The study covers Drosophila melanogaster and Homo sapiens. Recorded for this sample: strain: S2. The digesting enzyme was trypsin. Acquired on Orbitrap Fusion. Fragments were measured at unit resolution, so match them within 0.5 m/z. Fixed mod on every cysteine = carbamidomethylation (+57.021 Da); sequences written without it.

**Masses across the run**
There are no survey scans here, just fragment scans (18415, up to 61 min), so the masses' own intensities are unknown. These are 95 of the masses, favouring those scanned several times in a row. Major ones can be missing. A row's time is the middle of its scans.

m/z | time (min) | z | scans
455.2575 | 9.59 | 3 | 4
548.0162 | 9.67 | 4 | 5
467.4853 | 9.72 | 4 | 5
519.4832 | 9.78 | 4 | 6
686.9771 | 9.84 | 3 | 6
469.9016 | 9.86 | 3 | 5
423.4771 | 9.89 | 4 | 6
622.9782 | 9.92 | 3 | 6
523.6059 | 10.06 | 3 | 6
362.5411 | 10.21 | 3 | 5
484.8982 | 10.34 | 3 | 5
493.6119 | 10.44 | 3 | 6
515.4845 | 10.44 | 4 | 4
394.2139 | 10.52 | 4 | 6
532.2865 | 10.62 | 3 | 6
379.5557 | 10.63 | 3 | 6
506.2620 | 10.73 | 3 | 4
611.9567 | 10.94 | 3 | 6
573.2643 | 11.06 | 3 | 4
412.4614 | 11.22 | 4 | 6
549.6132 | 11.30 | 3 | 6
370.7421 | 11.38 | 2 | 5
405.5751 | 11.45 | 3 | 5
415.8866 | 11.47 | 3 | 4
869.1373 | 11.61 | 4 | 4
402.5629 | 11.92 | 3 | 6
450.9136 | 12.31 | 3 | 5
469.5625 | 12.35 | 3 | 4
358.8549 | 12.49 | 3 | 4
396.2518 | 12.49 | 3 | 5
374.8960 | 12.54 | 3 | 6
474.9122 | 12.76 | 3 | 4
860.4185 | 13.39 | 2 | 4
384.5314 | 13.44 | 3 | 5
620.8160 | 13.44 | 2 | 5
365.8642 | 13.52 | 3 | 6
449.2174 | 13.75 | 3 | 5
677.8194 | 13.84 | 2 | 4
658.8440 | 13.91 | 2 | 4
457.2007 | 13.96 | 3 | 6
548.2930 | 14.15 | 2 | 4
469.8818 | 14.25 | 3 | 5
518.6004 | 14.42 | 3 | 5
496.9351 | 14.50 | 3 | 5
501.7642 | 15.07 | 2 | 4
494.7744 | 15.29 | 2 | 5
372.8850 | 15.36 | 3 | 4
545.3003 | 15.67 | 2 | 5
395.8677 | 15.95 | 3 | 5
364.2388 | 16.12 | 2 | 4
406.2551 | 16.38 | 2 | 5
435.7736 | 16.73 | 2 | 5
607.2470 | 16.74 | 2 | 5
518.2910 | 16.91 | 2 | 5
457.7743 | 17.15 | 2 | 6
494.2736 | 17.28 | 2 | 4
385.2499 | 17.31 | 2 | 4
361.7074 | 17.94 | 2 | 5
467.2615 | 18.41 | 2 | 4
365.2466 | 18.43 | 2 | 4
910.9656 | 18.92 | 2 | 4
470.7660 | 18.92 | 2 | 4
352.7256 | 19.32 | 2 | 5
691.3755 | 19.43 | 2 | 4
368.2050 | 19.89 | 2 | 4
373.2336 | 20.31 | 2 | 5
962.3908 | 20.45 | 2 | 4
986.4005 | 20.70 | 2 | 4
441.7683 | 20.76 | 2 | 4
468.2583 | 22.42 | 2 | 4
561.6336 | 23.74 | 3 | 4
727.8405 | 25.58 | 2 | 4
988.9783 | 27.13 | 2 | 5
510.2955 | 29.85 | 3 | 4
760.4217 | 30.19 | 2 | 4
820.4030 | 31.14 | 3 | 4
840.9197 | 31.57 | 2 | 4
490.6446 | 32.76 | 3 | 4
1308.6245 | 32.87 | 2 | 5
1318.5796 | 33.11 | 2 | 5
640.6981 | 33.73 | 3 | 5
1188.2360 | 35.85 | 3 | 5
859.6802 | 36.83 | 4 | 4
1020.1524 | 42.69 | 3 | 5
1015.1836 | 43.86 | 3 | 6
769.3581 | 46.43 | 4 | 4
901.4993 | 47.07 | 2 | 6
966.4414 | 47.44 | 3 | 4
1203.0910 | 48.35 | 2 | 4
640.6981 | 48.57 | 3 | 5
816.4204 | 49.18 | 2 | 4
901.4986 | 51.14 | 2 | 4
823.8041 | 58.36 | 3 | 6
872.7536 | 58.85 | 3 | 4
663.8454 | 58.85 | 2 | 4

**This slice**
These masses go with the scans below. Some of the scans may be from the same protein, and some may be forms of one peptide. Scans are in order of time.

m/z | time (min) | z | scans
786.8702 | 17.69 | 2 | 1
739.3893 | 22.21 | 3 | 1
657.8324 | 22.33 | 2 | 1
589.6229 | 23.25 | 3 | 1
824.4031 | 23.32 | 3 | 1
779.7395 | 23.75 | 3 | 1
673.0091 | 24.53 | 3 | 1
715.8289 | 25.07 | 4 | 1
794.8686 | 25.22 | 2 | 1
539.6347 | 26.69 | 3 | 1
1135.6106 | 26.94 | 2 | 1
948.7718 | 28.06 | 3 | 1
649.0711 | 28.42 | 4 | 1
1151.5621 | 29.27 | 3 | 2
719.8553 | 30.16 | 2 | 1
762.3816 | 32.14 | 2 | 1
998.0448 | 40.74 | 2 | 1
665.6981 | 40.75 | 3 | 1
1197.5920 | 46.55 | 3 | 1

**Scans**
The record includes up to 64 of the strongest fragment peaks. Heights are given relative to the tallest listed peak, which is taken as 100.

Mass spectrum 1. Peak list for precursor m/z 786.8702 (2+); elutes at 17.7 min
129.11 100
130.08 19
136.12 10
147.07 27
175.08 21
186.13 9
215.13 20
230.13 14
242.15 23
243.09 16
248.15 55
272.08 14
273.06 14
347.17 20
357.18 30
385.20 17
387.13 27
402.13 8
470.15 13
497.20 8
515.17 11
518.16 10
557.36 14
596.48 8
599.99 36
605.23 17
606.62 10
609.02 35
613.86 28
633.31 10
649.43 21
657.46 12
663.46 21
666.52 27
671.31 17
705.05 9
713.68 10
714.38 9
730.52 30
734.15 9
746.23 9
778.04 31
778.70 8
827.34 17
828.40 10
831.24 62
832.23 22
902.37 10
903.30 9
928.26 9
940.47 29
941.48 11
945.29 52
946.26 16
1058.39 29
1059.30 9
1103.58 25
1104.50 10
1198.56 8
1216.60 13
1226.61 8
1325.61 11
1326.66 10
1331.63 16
Assigned peaks: 175.08 -> y1, 518.16 -> y4, 605.23 -> y5, 734.15 -> y6, 831.24 -> y7, 945.29 -> y8, 1058.39 -> y9, 730.52 -> y13(2+), 243.09 -> b2, 515.17 -> b5, 272.08 -> y2-H2O, 273.06 -> y2-NH3, 928.26 -> y8-NH3, 497.20 -> b5-H2O, 215.13 -> a2, 387.13 -> y3 or b4, 778.04 -> p-H2O(2+), 832.23 -> y7 M+1, 946.26 -> y8 M+1, 1059.30 -> y9 M+1
Sequences that fit:
- LESGQINPESMPDR | 0.99
From: JIL-1 anchoring and stabilizing protein, isoform A (Jasper, Q9VAA9)

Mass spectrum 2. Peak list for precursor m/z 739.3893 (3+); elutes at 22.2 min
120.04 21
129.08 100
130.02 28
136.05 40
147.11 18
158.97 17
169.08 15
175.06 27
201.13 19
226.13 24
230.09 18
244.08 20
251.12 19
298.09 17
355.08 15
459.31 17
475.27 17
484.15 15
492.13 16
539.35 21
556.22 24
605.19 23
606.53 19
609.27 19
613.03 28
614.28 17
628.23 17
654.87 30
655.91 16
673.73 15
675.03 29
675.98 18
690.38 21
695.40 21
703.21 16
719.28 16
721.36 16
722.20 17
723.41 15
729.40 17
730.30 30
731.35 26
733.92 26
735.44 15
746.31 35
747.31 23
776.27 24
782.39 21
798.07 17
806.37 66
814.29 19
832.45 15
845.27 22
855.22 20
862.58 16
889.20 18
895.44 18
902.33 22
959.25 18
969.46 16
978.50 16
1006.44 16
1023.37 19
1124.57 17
Assigned peaks: 175.06 -> y1, 475.27 -> y3, 746.31 -> y6, 845.27 -> y7, 959.25 -> y8, 722.20 -> y12(2+), 806.37 -> y14(2+), 492.13 -> b4, 605.19 -> b5, 902.33 -> b8, 136.05 -> immonium Y
Sequences that fit:
- AKYEIPAEIQNNVASLHYR | 0.99
From: Ctr9, isoform A (Ctr9, Q7K0X3)

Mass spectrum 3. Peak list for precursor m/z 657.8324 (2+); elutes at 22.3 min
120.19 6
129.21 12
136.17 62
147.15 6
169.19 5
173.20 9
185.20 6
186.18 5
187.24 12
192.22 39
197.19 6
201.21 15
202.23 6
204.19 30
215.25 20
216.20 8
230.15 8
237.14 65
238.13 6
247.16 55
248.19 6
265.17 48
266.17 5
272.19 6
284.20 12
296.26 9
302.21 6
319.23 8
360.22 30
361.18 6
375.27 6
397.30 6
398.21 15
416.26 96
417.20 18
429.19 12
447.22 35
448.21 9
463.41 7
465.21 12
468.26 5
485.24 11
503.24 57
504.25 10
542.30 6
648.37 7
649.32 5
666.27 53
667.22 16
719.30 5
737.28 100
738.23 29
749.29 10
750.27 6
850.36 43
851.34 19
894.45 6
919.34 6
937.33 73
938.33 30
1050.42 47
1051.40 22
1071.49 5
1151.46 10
Assigned peaks: 147.15 -> y1, 204.19 -> y2, 319.23 -> y3, 416.26 -> y4, 503.24 -> y5, 666.27 -> y6, 737.28 -> y7, 850.36 -> y8, 937.33 -> y9, 1050.42 -> y10, 1151.46 -> y11, 265.17 -> b2, 465.21 -> b4, 129.21 -> y1-H2O, 302.21 -> y3-NH3, 398.21 -> y4-H2O, 485.24 -> y5-H2O, 648.37 -> y6-H2O, 719.30 -> y7-H2O, 919.34 -> y9-H2O, 247.16 -> b2-H2O, 360.22 -> b3-H2O, 447.22 -> b4-H2O, 237.14 -> a2, 361.18 -> b3-H2O M+1, 417.20 -> y4 M+1, 448.21 -> b4-H2O M+1, 504.25 -> y5 M+1, 667.22 -> y6 M+1, 738.23 -> y7 M+1, 851.34 -> y8 M+1, 938.33 -> y9 M+1, 1051.40 -> y10 M+1
Sequences that fit:
- YTLSIAYSPDGK | 0.99
From: Uncharacterized protein (Ski8, Q9XZ19)

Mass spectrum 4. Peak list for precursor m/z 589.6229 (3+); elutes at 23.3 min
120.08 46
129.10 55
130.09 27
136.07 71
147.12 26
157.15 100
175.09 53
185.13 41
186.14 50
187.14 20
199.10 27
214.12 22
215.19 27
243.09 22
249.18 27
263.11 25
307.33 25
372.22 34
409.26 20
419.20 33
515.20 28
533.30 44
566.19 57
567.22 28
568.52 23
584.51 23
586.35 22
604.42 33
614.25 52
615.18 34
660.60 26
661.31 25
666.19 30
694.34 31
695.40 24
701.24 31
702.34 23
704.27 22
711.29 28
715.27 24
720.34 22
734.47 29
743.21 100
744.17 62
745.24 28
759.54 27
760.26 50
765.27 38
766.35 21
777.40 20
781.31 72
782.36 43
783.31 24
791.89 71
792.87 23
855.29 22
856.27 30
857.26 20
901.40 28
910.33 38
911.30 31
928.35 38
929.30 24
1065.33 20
Assigned peaks: 175.09 -> y1, 409.26 -> y3, 666.19 -> y5, 765.27 -> y6, 928.35 -> y7, 1065.33 -> y8, 533.30 -> y8(2+), 604.42 -> y10(2+), 660.60 -> y11(2+), 734.47 -> y12(2+), 791.89 -> y13(2+), 566.19 -> y14(3+), 185.13 -> b2, 715.27 -> b13(2+), 157.15 -> a2 or y1-H2O, 136.07 -> immonium Y, 766.35 -> y6 M+1, 929.30 -> y7 M+1
Sequences that fit:
- ALDM(+15.99)LAAHYVQEAYR | 0.99
From: Ctr9, isoform A (Ctr9, Q7K0X3)

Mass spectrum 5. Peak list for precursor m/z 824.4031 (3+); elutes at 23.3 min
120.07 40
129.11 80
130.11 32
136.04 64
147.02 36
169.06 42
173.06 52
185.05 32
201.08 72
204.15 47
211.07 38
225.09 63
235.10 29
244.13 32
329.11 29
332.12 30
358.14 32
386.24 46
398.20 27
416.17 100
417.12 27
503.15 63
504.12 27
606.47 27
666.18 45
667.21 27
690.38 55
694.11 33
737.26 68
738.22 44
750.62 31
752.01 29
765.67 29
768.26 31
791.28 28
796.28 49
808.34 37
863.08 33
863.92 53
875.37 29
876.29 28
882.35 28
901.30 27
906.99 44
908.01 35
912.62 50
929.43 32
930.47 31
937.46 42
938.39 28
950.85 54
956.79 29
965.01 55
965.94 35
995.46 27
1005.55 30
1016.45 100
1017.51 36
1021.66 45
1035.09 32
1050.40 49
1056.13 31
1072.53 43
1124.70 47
Compared with scan 3, the neutral mass is about 1156.54 Da heavier. Shared peaks include scan 3's y1, y2, y4, y5, y6, y7, y9 and y10.
Assigned peaks: 147.02 -> y1, 204.15 -> y2, 416.17 -> y4, 503.15 -> y5, 666.18 -> y6, 737.26 -> y7, 937.46 -> y9, 1050.40 -> y10, 750.62 -> y14(2+), 808.34 -> y15(2+), 965.01 -> y18(2+), 1021.66 -> y19(2+), 201.08 -> b2, 329.11 -> b3, 768.26 -> b14(2+), 129.11 -> y1-H2O, 398.20 -> y4-H2O, 173.06 -> a2, 136.04 -> immonium Y, 417.12 -> y4 M+1, 504.12 -> y5 M+1, 938.39 -> y9 M+1
Sequences that fit:
- AEQTLDAQN(+0.98)GKYTLSIAYSPDGK | 0.85
From: Uncharacterized protein (Ski8, Q9XZ19)

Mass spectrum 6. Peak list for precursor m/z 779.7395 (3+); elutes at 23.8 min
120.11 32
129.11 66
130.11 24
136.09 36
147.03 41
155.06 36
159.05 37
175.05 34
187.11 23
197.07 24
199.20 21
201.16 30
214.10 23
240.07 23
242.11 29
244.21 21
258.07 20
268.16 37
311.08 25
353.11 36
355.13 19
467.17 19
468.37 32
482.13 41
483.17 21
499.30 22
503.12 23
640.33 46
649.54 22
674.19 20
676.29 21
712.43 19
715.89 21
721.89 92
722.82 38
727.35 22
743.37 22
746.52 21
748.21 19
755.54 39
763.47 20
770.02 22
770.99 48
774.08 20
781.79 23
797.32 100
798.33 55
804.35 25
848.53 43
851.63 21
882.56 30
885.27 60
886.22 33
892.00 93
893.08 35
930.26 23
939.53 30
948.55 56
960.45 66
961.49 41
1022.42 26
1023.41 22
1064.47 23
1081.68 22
Assigned peaks: 640.33 -> y6, 885.27 -> y9, 1022.42 -> y10, 676.29 -> y13(2+), 755.54 -> y15(2+), 848.53 -> y17(2+), 892.00 -> y18(2+), 948.55 -> y19(2+), 721.89 -> y22(3+), 727.35 -> b15(2+), 939.53 -> y19-H2O(2+), 311.08 -> b4-H2O, 147.03 -> a2, 175.05 -> y1 or b2, 886.22 -> y9 M+1
Sequences that fit:
- SSPGLLSSVSATDLHSSAPASPIR | 0.90
From: CREB-regulated transcription coactivator, isoform B (Crtc, M9PFU2)

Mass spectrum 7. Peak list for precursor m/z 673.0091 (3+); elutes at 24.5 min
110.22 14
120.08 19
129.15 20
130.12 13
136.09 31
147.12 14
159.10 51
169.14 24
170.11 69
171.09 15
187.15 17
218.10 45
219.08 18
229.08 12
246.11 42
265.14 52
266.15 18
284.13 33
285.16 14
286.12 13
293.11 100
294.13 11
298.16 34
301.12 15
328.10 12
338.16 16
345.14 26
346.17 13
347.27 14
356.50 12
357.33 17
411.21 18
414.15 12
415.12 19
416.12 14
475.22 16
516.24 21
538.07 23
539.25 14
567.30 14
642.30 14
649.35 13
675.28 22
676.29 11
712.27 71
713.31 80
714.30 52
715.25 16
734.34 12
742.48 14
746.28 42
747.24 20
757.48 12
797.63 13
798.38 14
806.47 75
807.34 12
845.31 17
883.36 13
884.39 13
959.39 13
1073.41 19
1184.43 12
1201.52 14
Relative to scan 2, this peptide measures about 199.14 Da lighter. Shared peaks include scan 2's y3, y6, y7, y8 and y14(2+). Moved by the same mass: that scan's b4 to 293.11 (b2 here).
Assigned peaks: 338.16 -> y2, 475.22 -> y3, 675.28 -> y5, 746.28 -> y6, 845.31 -> y7, 959.39 -> y8, 1073.41 -> y9, 1201.52 -> y10, 806.47 -> y14(2+), 538.07 -> y14(3+), 293.11 -> b2, 798.38 -> b7-H2O, 265.14 -> a2, 110.22 -> immonium H, 136.09 -> immonium Y, 676.29 -> y5 M+1, 747.24 -> y6 M+1
Sequences that fit:
- YEIPAEIQNNVASLHYR | 0.99
From: Ctr9, isoform A (Ctr9, Q7K0X3)

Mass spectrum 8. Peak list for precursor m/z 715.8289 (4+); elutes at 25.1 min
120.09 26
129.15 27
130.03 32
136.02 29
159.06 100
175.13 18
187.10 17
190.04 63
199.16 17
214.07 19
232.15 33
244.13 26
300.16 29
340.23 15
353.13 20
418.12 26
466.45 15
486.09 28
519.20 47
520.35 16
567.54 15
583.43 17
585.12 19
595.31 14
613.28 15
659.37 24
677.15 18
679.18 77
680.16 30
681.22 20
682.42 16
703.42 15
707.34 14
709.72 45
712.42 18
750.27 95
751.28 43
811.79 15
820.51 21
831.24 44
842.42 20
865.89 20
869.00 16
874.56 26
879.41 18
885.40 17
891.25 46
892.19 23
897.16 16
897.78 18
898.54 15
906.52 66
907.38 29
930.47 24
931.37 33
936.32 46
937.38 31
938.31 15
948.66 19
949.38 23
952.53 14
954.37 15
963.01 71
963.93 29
Assigned peaks: 175.13 -> y1, 232.15 -> y2, 418.12 -> y3, 519.20 -> y4, 679.18 -> y5, 340.23 -> y5(2+), 750.27 -> y6, 936.32 -> y7, 891.25 -> y22(3+), 190.04 -> b1, 906.52 -> b15(2+), 963.01 -> b16(2+), 214.07 -> y2-H2O, 842.42 -> b14(2+) or y14-H2O(2+), 120.09 -> immonium F, 159.06 -> immonium W, 520.35 -> y4 M+1, 680.16 -> y5 M+1, 751.28 -> y6 M+1, 937.38 -> y7 M+1
Sequences that fit:
- (+42.01)-M(+15.99)FSVLHKEENAHDSQLWACTWGR | 0.99
From: Uncharacterized protein (Ski8, Q9XZ19)

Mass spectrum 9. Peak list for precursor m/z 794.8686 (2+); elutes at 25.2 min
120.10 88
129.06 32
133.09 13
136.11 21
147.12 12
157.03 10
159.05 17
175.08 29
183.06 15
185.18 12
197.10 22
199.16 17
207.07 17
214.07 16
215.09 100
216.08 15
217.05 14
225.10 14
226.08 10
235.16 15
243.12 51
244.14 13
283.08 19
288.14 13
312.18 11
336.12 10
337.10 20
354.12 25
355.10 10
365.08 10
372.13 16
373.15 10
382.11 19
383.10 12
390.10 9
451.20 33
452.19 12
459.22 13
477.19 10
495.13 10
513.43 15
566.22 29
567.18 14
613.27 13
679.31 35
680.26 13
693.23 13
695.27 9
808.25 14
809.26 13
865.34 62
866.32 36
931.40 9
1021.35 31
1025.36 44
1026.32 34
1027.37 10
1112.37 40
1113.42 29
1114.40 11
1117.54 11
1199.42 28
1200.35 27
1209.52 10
Assigned peaks: 175.08 -> y1, 288.14 -> y2, 451.20 -> y3, 566.22 -> y4, 679.31 -> y5, 808.25 -> y6, 865.34 -> y7, 1025.36 -> y8, 513.43 -> y8(2+), 1112.37 -> y9, 1199.42 -> y10, 243.12 -> b2, 390.10 -> b3, 477.19 -> b4, 157.03 -> y1-H2O, 225.10 -> b2-H2O, 372.13 -> b3-H2O, 459.22 -> b4-H2O, 215.09 -> a2, 120.10 -> immonium F, 136.11 -> immonium Y, 452.19 -> y3 M+1, 567.18 -> y4 M+1, 680.26 -> y5 M+1, 866.32 -> y7 M+1, 1026.32 -> y8 M+1, 1113.42 -> y9 M+1
Sequences that fit:
- EIFSSCGEIDYIR | 0.99
From: FI22814p1 (CG12288-RA, S5NID7)

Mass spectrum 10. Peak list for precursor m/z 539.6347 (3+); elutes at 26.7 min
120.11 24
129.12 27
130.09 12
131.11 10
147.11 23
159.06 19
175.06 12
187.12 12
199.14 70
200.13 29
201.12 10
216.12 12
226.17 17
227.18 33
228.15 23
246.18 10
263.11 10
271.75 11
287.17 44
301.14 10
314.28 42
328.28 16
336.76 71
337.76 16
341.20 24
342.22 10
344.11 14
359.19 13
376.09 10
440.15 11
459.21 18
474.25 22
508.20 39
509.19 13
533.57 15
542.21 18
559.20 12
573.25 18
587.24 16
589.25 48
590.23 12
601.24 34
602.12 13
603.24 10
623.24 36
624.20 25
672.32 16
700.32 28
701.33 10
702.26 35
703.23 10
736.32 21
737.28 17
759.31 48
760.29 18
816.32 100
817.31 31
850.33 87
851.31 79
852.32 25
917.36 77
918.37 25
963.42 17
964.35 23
Assigned peaks: 147.11 -> y1, 246.18 -> y2, 359.19 -> y3, 474.25 -> y4, 589.25 -> y5, 702.26 -> y6, 759.31 -> y7, 816.32 -> y8, 917.36 -> y9, 459.21 -> y9(2+), 226.17 -> b2, 601.24 -> b5, 301.14 -> b5(2+), 700.32 -> b6, 736.32 -> b14(2+), 573.25 -> a5, 672.32 -> a6, 341.20 -> y3-H2O or b3, 533.57 -> p-H2O(3+), 120.11 -> immonium F, 590.23 -> y5 M+1, 602.12 -> b5 M+1, 701.33 -> b6 M+1, 703.23 -> y6 M+1, 817.31 -> y8 M+1, 918.37 -> y9 M+1
Sequences that fit:
- PKDFLVTGGLDDLVK | 0.99
From: Uncharacterized protein (Ski8, Q9XZ19)

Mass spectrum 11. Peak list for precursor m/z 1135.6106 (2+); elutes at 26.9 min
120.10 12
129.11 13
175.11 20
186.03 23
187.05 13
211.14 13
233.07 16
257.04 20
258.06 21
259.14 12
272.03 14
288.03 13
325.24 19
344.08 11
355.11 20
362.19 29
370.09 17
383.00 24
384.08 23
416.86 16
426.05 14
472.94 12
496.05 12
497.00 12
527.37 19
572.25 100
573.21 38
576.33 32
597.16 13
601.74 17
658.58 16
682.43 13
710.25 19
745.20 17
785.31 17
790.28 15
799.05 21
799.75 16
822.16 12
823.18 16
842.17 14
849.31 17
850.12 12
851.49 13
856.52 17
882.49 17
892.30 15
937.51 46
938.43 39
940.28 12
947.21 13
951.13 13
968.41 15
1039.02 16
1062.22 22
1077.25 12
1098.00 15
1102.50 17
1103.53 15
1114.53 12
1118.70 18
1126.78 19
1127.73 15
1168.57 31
Assigned peaks: 362.19 -> y3, 572.25 -> y5, 856.52 -> y8, 1102.50 -> y10, 968.41 -> b9, 1168.57 -> b11, 129.11 -> y1-H2O, 344.08 -> y3-H2O, 937.51 -> y9-H2O, 1126.78 -> p-H2O(2+), 120.10 -> immonium F, 573.21 -> y5 M+1
Sequences that fit:
- IRNPAEEASTVFVGNLPINTK | 0.99
From: FI22814p1 (CG12288-RA, S5NID7)

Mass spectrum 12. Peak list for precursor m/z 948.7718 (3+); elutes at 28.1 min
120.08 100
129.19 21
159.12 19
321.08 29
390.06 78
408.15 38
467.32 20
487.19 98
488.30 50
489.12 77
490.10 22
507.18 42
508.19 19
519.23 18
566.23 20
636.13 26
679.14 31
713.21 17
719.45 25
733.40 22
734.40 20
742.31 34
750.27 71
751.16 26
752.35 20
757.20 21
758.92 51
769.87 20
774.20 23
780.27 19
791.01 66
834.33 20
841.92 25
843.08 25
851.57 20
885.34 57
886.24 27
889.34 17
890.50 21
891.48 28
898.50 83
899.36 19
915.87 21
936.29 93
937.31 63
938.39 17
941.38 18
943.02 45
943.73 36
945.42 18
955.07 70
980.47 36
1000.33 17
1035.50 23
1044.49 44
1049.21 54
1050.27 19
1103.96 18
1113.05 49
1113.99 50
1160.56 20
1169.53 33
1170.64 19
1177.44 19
Compared with scan 8, the neutral mass is about 15.99 Da lighter. Shared peaks include scan 8's y4, y5, y6 and y7. Shifted by that mass, divided by the ion's charge: that scan's b15(2+) to 898.50, b16(2+) to 955.07.
Assigned peaks: 519.23 -> y4, 679.14 -> y5, 750.27 -> y6, 936.29 -> y7, 1049.21 -> y8, 1177.44 -> y9, 758.92 -> y12(2+), 851.57 -> y14(2+), 915.87 -> y15(2+), 980.47 -> y16(2+), 1044.49 -> y17(2+), 1113.05 -> y18(2+), 742.31 -> y18(3+), 1169.53 -> y19(2+), 780.27 -> y19(3+), 321.08 -> b2, 408.15 -> b3, 507.18 -> b4, 757.20 -> b6, 885.34 -> b7, 733.40 -> b12(2+), 791.01 -> b13(2+), 834.33 -> b14(2+), 898.50 -> b15(2+), 955.07 -> b16(2+), 1035.50 -> y17-H2O(2+), 1103.96 -> y18-H2O(2+), 390.06 -> b3-H2O, 889.34 -> b15-H2O(2+), 489.12 -> b4-H2O or b12(3+), 1160.56 -> y19-H2O(2+) or y9-NH3, 943.02 -> p-H2O(3+), 120.08 -> immonium F, 159.12 -> immonium W, 508.19 -> b4 M+1, 751.16 -> y6 M+1, 886.24 -> b7 M+1, 937.31 -> y7 M+1, 1050.27 -> y8 M+1
Sequences that fit:
- (+42.01)-MFSVLHKEENAHDSQLWACTWGR | 0.99
From: Uncharacterized protein (Ski8, Q9XZ19)

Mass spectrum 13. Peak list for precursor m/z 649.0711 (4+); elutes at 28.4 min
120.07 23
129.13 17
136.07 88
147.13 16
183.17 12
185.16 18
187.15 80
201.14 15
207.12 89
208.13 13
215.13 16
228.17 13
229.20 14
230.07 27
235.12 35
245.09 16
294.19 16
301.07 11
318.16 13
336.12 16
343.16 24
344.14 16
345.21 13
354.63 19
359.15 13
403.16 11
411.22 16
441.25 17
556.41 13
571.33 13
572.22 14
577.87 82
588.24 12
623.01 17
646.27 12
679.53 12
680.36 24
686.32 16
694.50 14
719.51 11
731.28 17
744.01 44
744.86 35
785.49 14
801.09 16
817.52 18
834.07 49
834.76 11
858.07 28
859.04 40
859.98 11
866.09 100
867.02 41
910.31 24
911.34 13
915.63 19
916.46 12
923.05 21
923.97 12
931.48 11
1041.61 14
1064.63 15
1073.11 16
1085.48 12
Assigned peaks: 147.13 -> y1, 294.19 -> y2, 441.25 -> y3, 588.24 -> y4, 910.31 -> y7, 694.50 -> y11(2+), 744.01 -> y12(2+), 817.52 -> y13(2+), 866.09 -> y14(2+), 577.87 -> y14(3+), 923.05 -> y15(2+), 1073.11 -> y18(2+), 235.12 -> b2, 336.12 -> b3, 129.13 -> y1-H2O, 571.33 -> y4-NH3, 318.16 -> b3-H2O, 731.28 -> b7-H2O, 207.12 -> a2, 120.07 -> immonium F, 136.07 -> immonium Y, 911.34 -> y7 M+1
Sequences that fit:
- AYTIDNANPM(+15.99)VLNHLANHFFFK | 0.99
From: Ctr9, isoform A (Ctr9, Q7K0X3)

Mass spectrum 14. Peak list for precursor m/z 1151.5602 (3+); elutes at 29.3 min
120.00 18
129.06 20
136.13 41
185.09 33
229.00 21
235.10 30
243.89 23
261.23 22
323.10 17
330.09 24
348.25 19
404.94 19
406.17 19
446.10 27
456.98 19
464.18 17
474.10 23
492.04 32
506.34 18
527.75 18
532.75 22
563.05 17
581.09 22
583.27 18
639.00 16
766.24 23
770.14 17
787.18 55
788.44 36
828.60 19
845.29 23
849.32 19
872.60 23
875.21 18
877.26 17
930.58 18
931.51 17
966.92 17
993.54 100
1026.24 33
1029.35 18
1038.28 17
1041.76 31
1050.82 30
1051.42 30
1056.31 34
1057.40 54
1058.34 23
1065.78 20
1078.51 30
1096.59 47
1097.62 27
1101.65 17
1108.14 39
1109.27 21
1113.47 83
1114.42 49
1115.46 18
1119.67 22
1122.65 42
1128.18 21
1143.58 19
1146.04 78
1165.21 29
Assigned peaks: 1056.31 -> y9, 1113.47 -> y10, 993.54 -> y18(2+), 1050.82 -> y19(2+), 1165.21 -> y21(2+), 1122.65 -> y31(3+), 185.09 -> b2, 404.94 -> b4, 492.04 -> b5, 1057.40 -> b20(2+), 845.29 -> y7-NH3, 330.09 -> b3-H2O, 877.26 -> b9-H2O, 474.10 -> y3 or b5-H2O, 136.13 -> immonium Y, 1114.42 -> y10 M+1
Sequences that fit:
- SPYGSSSTQQTLDN(+0.98)GQLNPHLLGPPTAESLWR | 0.80
- SPYGSSSTQQTLDNGQLN(+0.98)PHLLGPPTAESLWR | 0.05
Localization is not certain.
From: CREB-regulated transcription coactivator, isoform B (Crtc, M9PFU2)

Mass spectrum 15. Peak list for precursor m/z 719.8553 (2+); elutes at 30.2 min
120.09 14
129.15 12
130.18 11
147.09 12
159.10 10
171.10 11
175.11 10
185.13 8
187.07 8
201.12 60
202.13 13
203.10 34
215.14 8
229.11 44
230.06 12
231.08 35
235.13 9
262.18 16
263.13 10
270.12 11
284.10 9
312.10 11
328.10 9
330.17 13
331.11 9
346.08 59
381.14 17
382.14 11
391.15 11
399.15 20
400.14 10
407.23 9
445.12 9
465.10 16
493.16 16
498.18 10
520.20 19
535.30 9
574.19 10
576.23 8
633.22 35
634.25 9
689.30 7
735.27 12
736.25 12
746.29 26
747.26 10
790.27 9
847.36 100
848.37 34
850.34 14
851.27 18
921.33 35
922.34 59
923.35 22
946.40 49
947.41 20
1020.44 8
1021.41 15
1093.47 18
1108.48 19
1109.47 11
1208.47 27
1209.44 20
Assigned peaks: 175.11 -> y1, 262.18 -> y2, 391.15 -> y3, 520.20 -> y4, 633.22 -> y5, 746.29 -> y6, 847.36 -> y7, 946.40 -> y8, 1093.47 -> y9, 1208.47 -> y10, 231.08 -> b2, 346.08 -> b3, 493.16 -> b4, 328.10 -> b3-H2O, 574.19 -> b5-H2O, 203.10 -> a2, 465.10 -> a4, 1020.44 -> a9, 120.09 -> immonium F, 634.25 -> y5 M+1, 747.26 -> y6 M+1, 848.37 -> y7 M+1, 947.41 -> y8 M+1, 1209.44 -> y10 M+1
Sequences that fit:
- TEDFVTLLEESR | 0.99
From: Ctr9, isoform A (Ctr9, Q7K0X3)

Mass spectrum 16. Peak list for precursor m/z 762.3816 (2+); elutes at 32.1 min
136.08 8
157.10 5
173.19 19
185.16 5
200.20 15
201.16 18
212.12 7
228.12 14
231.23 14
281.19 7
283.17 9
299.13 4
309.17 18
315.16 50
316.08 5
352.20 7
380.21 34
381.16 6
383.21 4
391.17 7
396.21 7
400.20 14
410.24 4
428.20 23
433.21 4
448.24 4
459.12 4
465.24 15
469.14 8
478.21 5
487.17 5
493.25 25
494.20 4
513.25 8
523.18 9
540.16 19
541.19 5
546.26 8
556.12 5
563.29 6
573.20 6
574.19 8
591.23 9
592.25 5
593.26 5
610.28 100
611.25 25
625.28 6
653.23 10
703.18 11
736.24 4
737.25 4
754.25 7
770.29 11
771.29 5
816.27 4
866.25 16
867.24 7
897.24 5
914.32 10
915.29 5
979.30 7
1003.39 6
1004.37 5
Assigned peaks: 231.23 -> y2, 513.25 -> y5, 610.28 -> y6, 770.29 -> y7, 201.16 -> b2, 315.16 -> b3, 428.20 -> b4, 591.23 -> b5, 754.25 -> b6, 914.32 -> b7, 410.24 -> b4-H2O, 573.20 -> b5-H2O, 574.19 -> b5-NH3, 736.24 -> b6-H2O, 897.24 -> b7-NH3, 173.19 -> a2, 400.20 -> a4, 563.29 -> a5, 136.08 -> immonium Y, 611.25 -> y6 M+1, 771.29 -> y7 M+1, 915.29 -> b7 M+1
Sequences that fit:
- SLNIYYCPPNAIV | 0.98
From: Uncharacterized protein (Ski8, Q9XZ19)

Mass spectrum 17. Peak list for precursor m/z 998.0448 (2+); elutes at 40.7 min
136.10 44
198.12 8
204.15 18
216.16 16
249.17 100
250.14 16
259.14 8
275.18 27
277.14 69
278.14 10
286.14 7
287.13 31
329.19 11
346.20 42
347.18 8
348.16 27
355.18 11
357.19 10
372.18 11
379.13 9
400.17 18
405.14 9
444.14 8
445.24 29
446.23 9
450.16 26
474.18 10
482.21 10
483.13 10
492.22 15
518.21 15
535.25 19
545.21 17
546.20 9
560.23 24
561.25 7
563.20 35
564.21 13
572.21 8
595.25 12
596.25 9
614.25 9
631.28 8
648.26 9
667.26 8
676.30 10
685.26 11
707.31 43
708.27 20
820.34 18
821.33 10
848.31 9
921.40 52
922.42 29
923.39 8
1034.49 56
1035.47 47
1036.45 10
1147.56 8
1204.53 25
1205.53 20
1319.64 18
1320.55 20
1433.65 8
Assigned peaks: 204.15 -> y2, 275.18 -> y3, 346.20 -> y4, 445.24 -> y5, 560.23 -> y6, 707.31 -> y7, 921.40 -> y9, 1034.49 -> y10, 518.21 -> y10(2+), 1147.56 -> y11, 1204.53 -> y12, 1319.64 -> y13, 277.14 -> b2, 348.16 -> b3, 492.22 -> b5, 563.20 -> b6, 676.30 -> b7, 848.31 -> b9, 329.19 -> y4-NH3, 259.14 -> b2-H2O, 474.18 -> b5-H2O, 545.21 -> b6-H2O, 249.17 -> a2, 535.25 -> a6, 648.26 -> a7, 820.34 -> y8 or a9, 446.23 -> y5 M+1, 561.25 -> y6 M+1, 564.21 -> b6 M+1, 708.27 -> y7 M+1, 922.42 -> y9 M+1, 1205.53 -> y12 M+1
Sequences that fit:
- YIASGAIDGIITIFDVAAGK | 0.99
From: Uncharacterized protein (Ski8, Q9XZ19)

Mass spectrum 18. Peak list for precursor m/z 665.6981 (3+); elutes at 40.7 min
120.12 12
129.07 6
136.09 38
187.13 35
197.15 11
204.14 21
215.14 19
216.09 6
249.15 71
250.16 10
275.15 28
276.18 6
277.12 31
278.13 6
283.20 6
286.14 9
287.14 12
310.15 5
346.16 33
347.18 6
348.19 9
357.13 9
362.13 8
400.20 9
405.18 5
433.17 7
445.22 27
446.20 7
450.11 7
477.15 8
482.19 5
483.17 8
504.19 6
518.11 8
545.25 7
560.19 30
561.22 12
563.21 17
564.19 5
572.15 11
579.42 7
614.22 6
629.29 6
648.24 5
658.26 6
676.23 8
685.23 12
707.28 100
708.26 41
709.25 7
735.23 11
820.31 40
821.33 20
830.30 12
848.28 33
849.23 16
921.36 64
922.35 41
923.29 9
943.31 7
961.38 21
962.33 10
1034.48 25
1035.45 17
The same neutral mass as scan 17, at another charge and at about the same time. The peaks in common include that scan's y3, y4, y5, y6, y7, y9, y10 and y10(2+).
Assigned peaks: 204.14 -> y2, 275.15 -> y3, 346.16 -> y4, 445.22 -> y5, 560.19 -> y6, 707.28 -> y7, 820.31 -> y8, 921.36 -> y9, 1034.48 -> y10, 518.11 -> y10(2+), 277.12 -> b2, 348.19 -> b3, 563.21 -> b6, 676.23 -> b7, 848.28 -> b9, 961.38 -> b10, 545.25 -> b6-H2O, 658.26 -> b7-H2O, 830.30 -> b9-H2O, 943.31 -> b10-H2O, 579.42 -> b12-H2O(2+), 249.15 -> a2, 648.24 -> a7, 120.12 -> immonium F, 136.09 -> immonium Y, 446.20 -> y5 M+1, 561.22 -> y6 M+1, 564.19 -> b6 M+1, 708.26 -> y7 M+1, 821.33 -> y8 M+1, 849.23 -> b9 M+1, 922.35 -> y9 M+1, 962.33 -> b10 M+1, 1035.45 -> y10 M+1
Sequences that fit:
- YIASGAIDGIITIFDVAAGK | 0.99
From: Uncharacterized protein (Ski8, Q9XZ19)

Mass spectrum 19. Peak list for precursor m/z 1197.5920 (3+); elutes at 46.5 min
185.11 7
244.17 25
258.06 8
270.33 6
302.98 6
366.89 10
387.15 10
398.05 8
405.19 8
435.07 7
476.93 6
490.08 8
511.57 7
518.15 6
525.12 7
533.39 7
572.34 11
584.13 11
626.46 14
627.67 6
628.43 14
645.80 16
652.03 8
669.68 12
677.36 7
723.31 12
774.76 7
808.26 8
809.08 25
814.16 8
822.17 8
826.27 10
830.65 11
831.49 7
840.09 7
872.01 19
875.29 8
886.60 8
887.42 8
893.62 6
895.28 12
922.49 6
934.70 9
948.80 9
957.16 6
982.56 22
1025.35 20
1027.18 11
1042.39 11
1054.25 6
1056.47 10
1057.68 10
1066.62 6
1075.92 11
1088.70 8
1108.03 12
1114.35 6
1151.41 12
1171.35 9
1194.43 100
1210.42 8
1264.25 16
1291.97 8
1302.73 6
Assigned peaks: no ion series assigned
Sequences that fit: none found

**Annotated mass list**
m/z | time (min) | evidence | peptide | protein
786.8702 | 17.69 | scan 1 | LESGQINPESMPDR | Jasper
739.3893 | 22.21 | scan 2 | AKYEIPAEIQNNVASLHYR | Ctr9
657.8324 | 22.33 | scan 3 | YTLSIAYSPDGK | Ski8
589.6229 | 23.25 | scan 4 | ALDM(+15.99)LAAHYVQEAYR | Ctr9
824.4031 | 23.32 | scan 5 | AEQTLDAQN(+0.98)GKYTLSIAYSPDGK | Ski8
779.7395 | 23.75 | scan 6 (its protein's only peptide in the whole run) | SSPGLLSSVSATDLHSSAPASPIR | Crtc (rests on one peptide)
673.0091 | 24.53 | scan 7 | YEIPAEIQNNVASLHYR | Ctr9
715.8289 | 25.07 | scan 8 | (+42.01)-M(+15.99)FSVLHKEENAHDSQLWACTWGR | Ski8
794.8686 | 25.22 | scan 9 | EIFSSCGEIDYIR | FI22814p1 (S5NID7)
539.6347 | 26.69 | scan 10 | PKDFLVTGGLDDLVK | Ski8
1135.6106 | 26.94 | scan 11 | IRNPAEEASTVFVGNLPINTK | FI22814p1 (S5NID7)
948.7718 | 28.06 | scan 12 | (+42.01)-MFSVLHKEENAHDSQLWACTWGR | Ski8
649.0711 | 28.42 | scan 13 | AYTIDNANPM(+15.99)VLNHLANHFFFK | Ctr9
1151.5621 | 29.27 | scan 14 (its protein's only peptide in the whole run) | SPYGSSSTQQTLDN(+0.98)GQLNPHLLGPPTAESLWR (site uncertain) | Crtc (rests on one peptide)
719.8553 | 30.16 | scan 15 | TEDFVTLLEESR | Ctr9
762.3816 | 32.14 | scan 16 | SLNIYYCPPNAIV | Ski8
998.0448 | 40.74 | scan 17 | YIASGAIDGIITIFDVAAGK | Ski8
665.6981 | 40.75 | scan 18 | YIASGAIDGIITIFDVAAGK | Ski8
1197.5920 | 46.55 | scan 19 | unlabelled | -

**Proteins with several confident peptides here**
- Scans 2, 4, 7, 13 and 15: 5 peptides of Ctr9, isoform A (Ctr9, Q7K0X3). These scans cover residues 56-67, 85-99, 261-282 and 445-463 of its 1150 residues.
- Scans 3, 5, 8, 10, 12, 16, 17 and 18: 6 peptides of Uncharacterized protein (Ski8, Q9XZ19). These scans cover residues 1-23, 51-65, 161-203 and 319-331 of its 331 residues.
- Scans 6 and 14: 2 peptides of CREB-regulated transcription coactivator, isoform B (Crtc, M9PFU2). These scans cover residues 122-153 and 430-453 of its 889 residues.
- Scans 9 and 11: 2 peptides of FI22814p1 (CG12288-RA, S5NID7). These scans cover residues 159-179 and 290-302 of its 447 residues.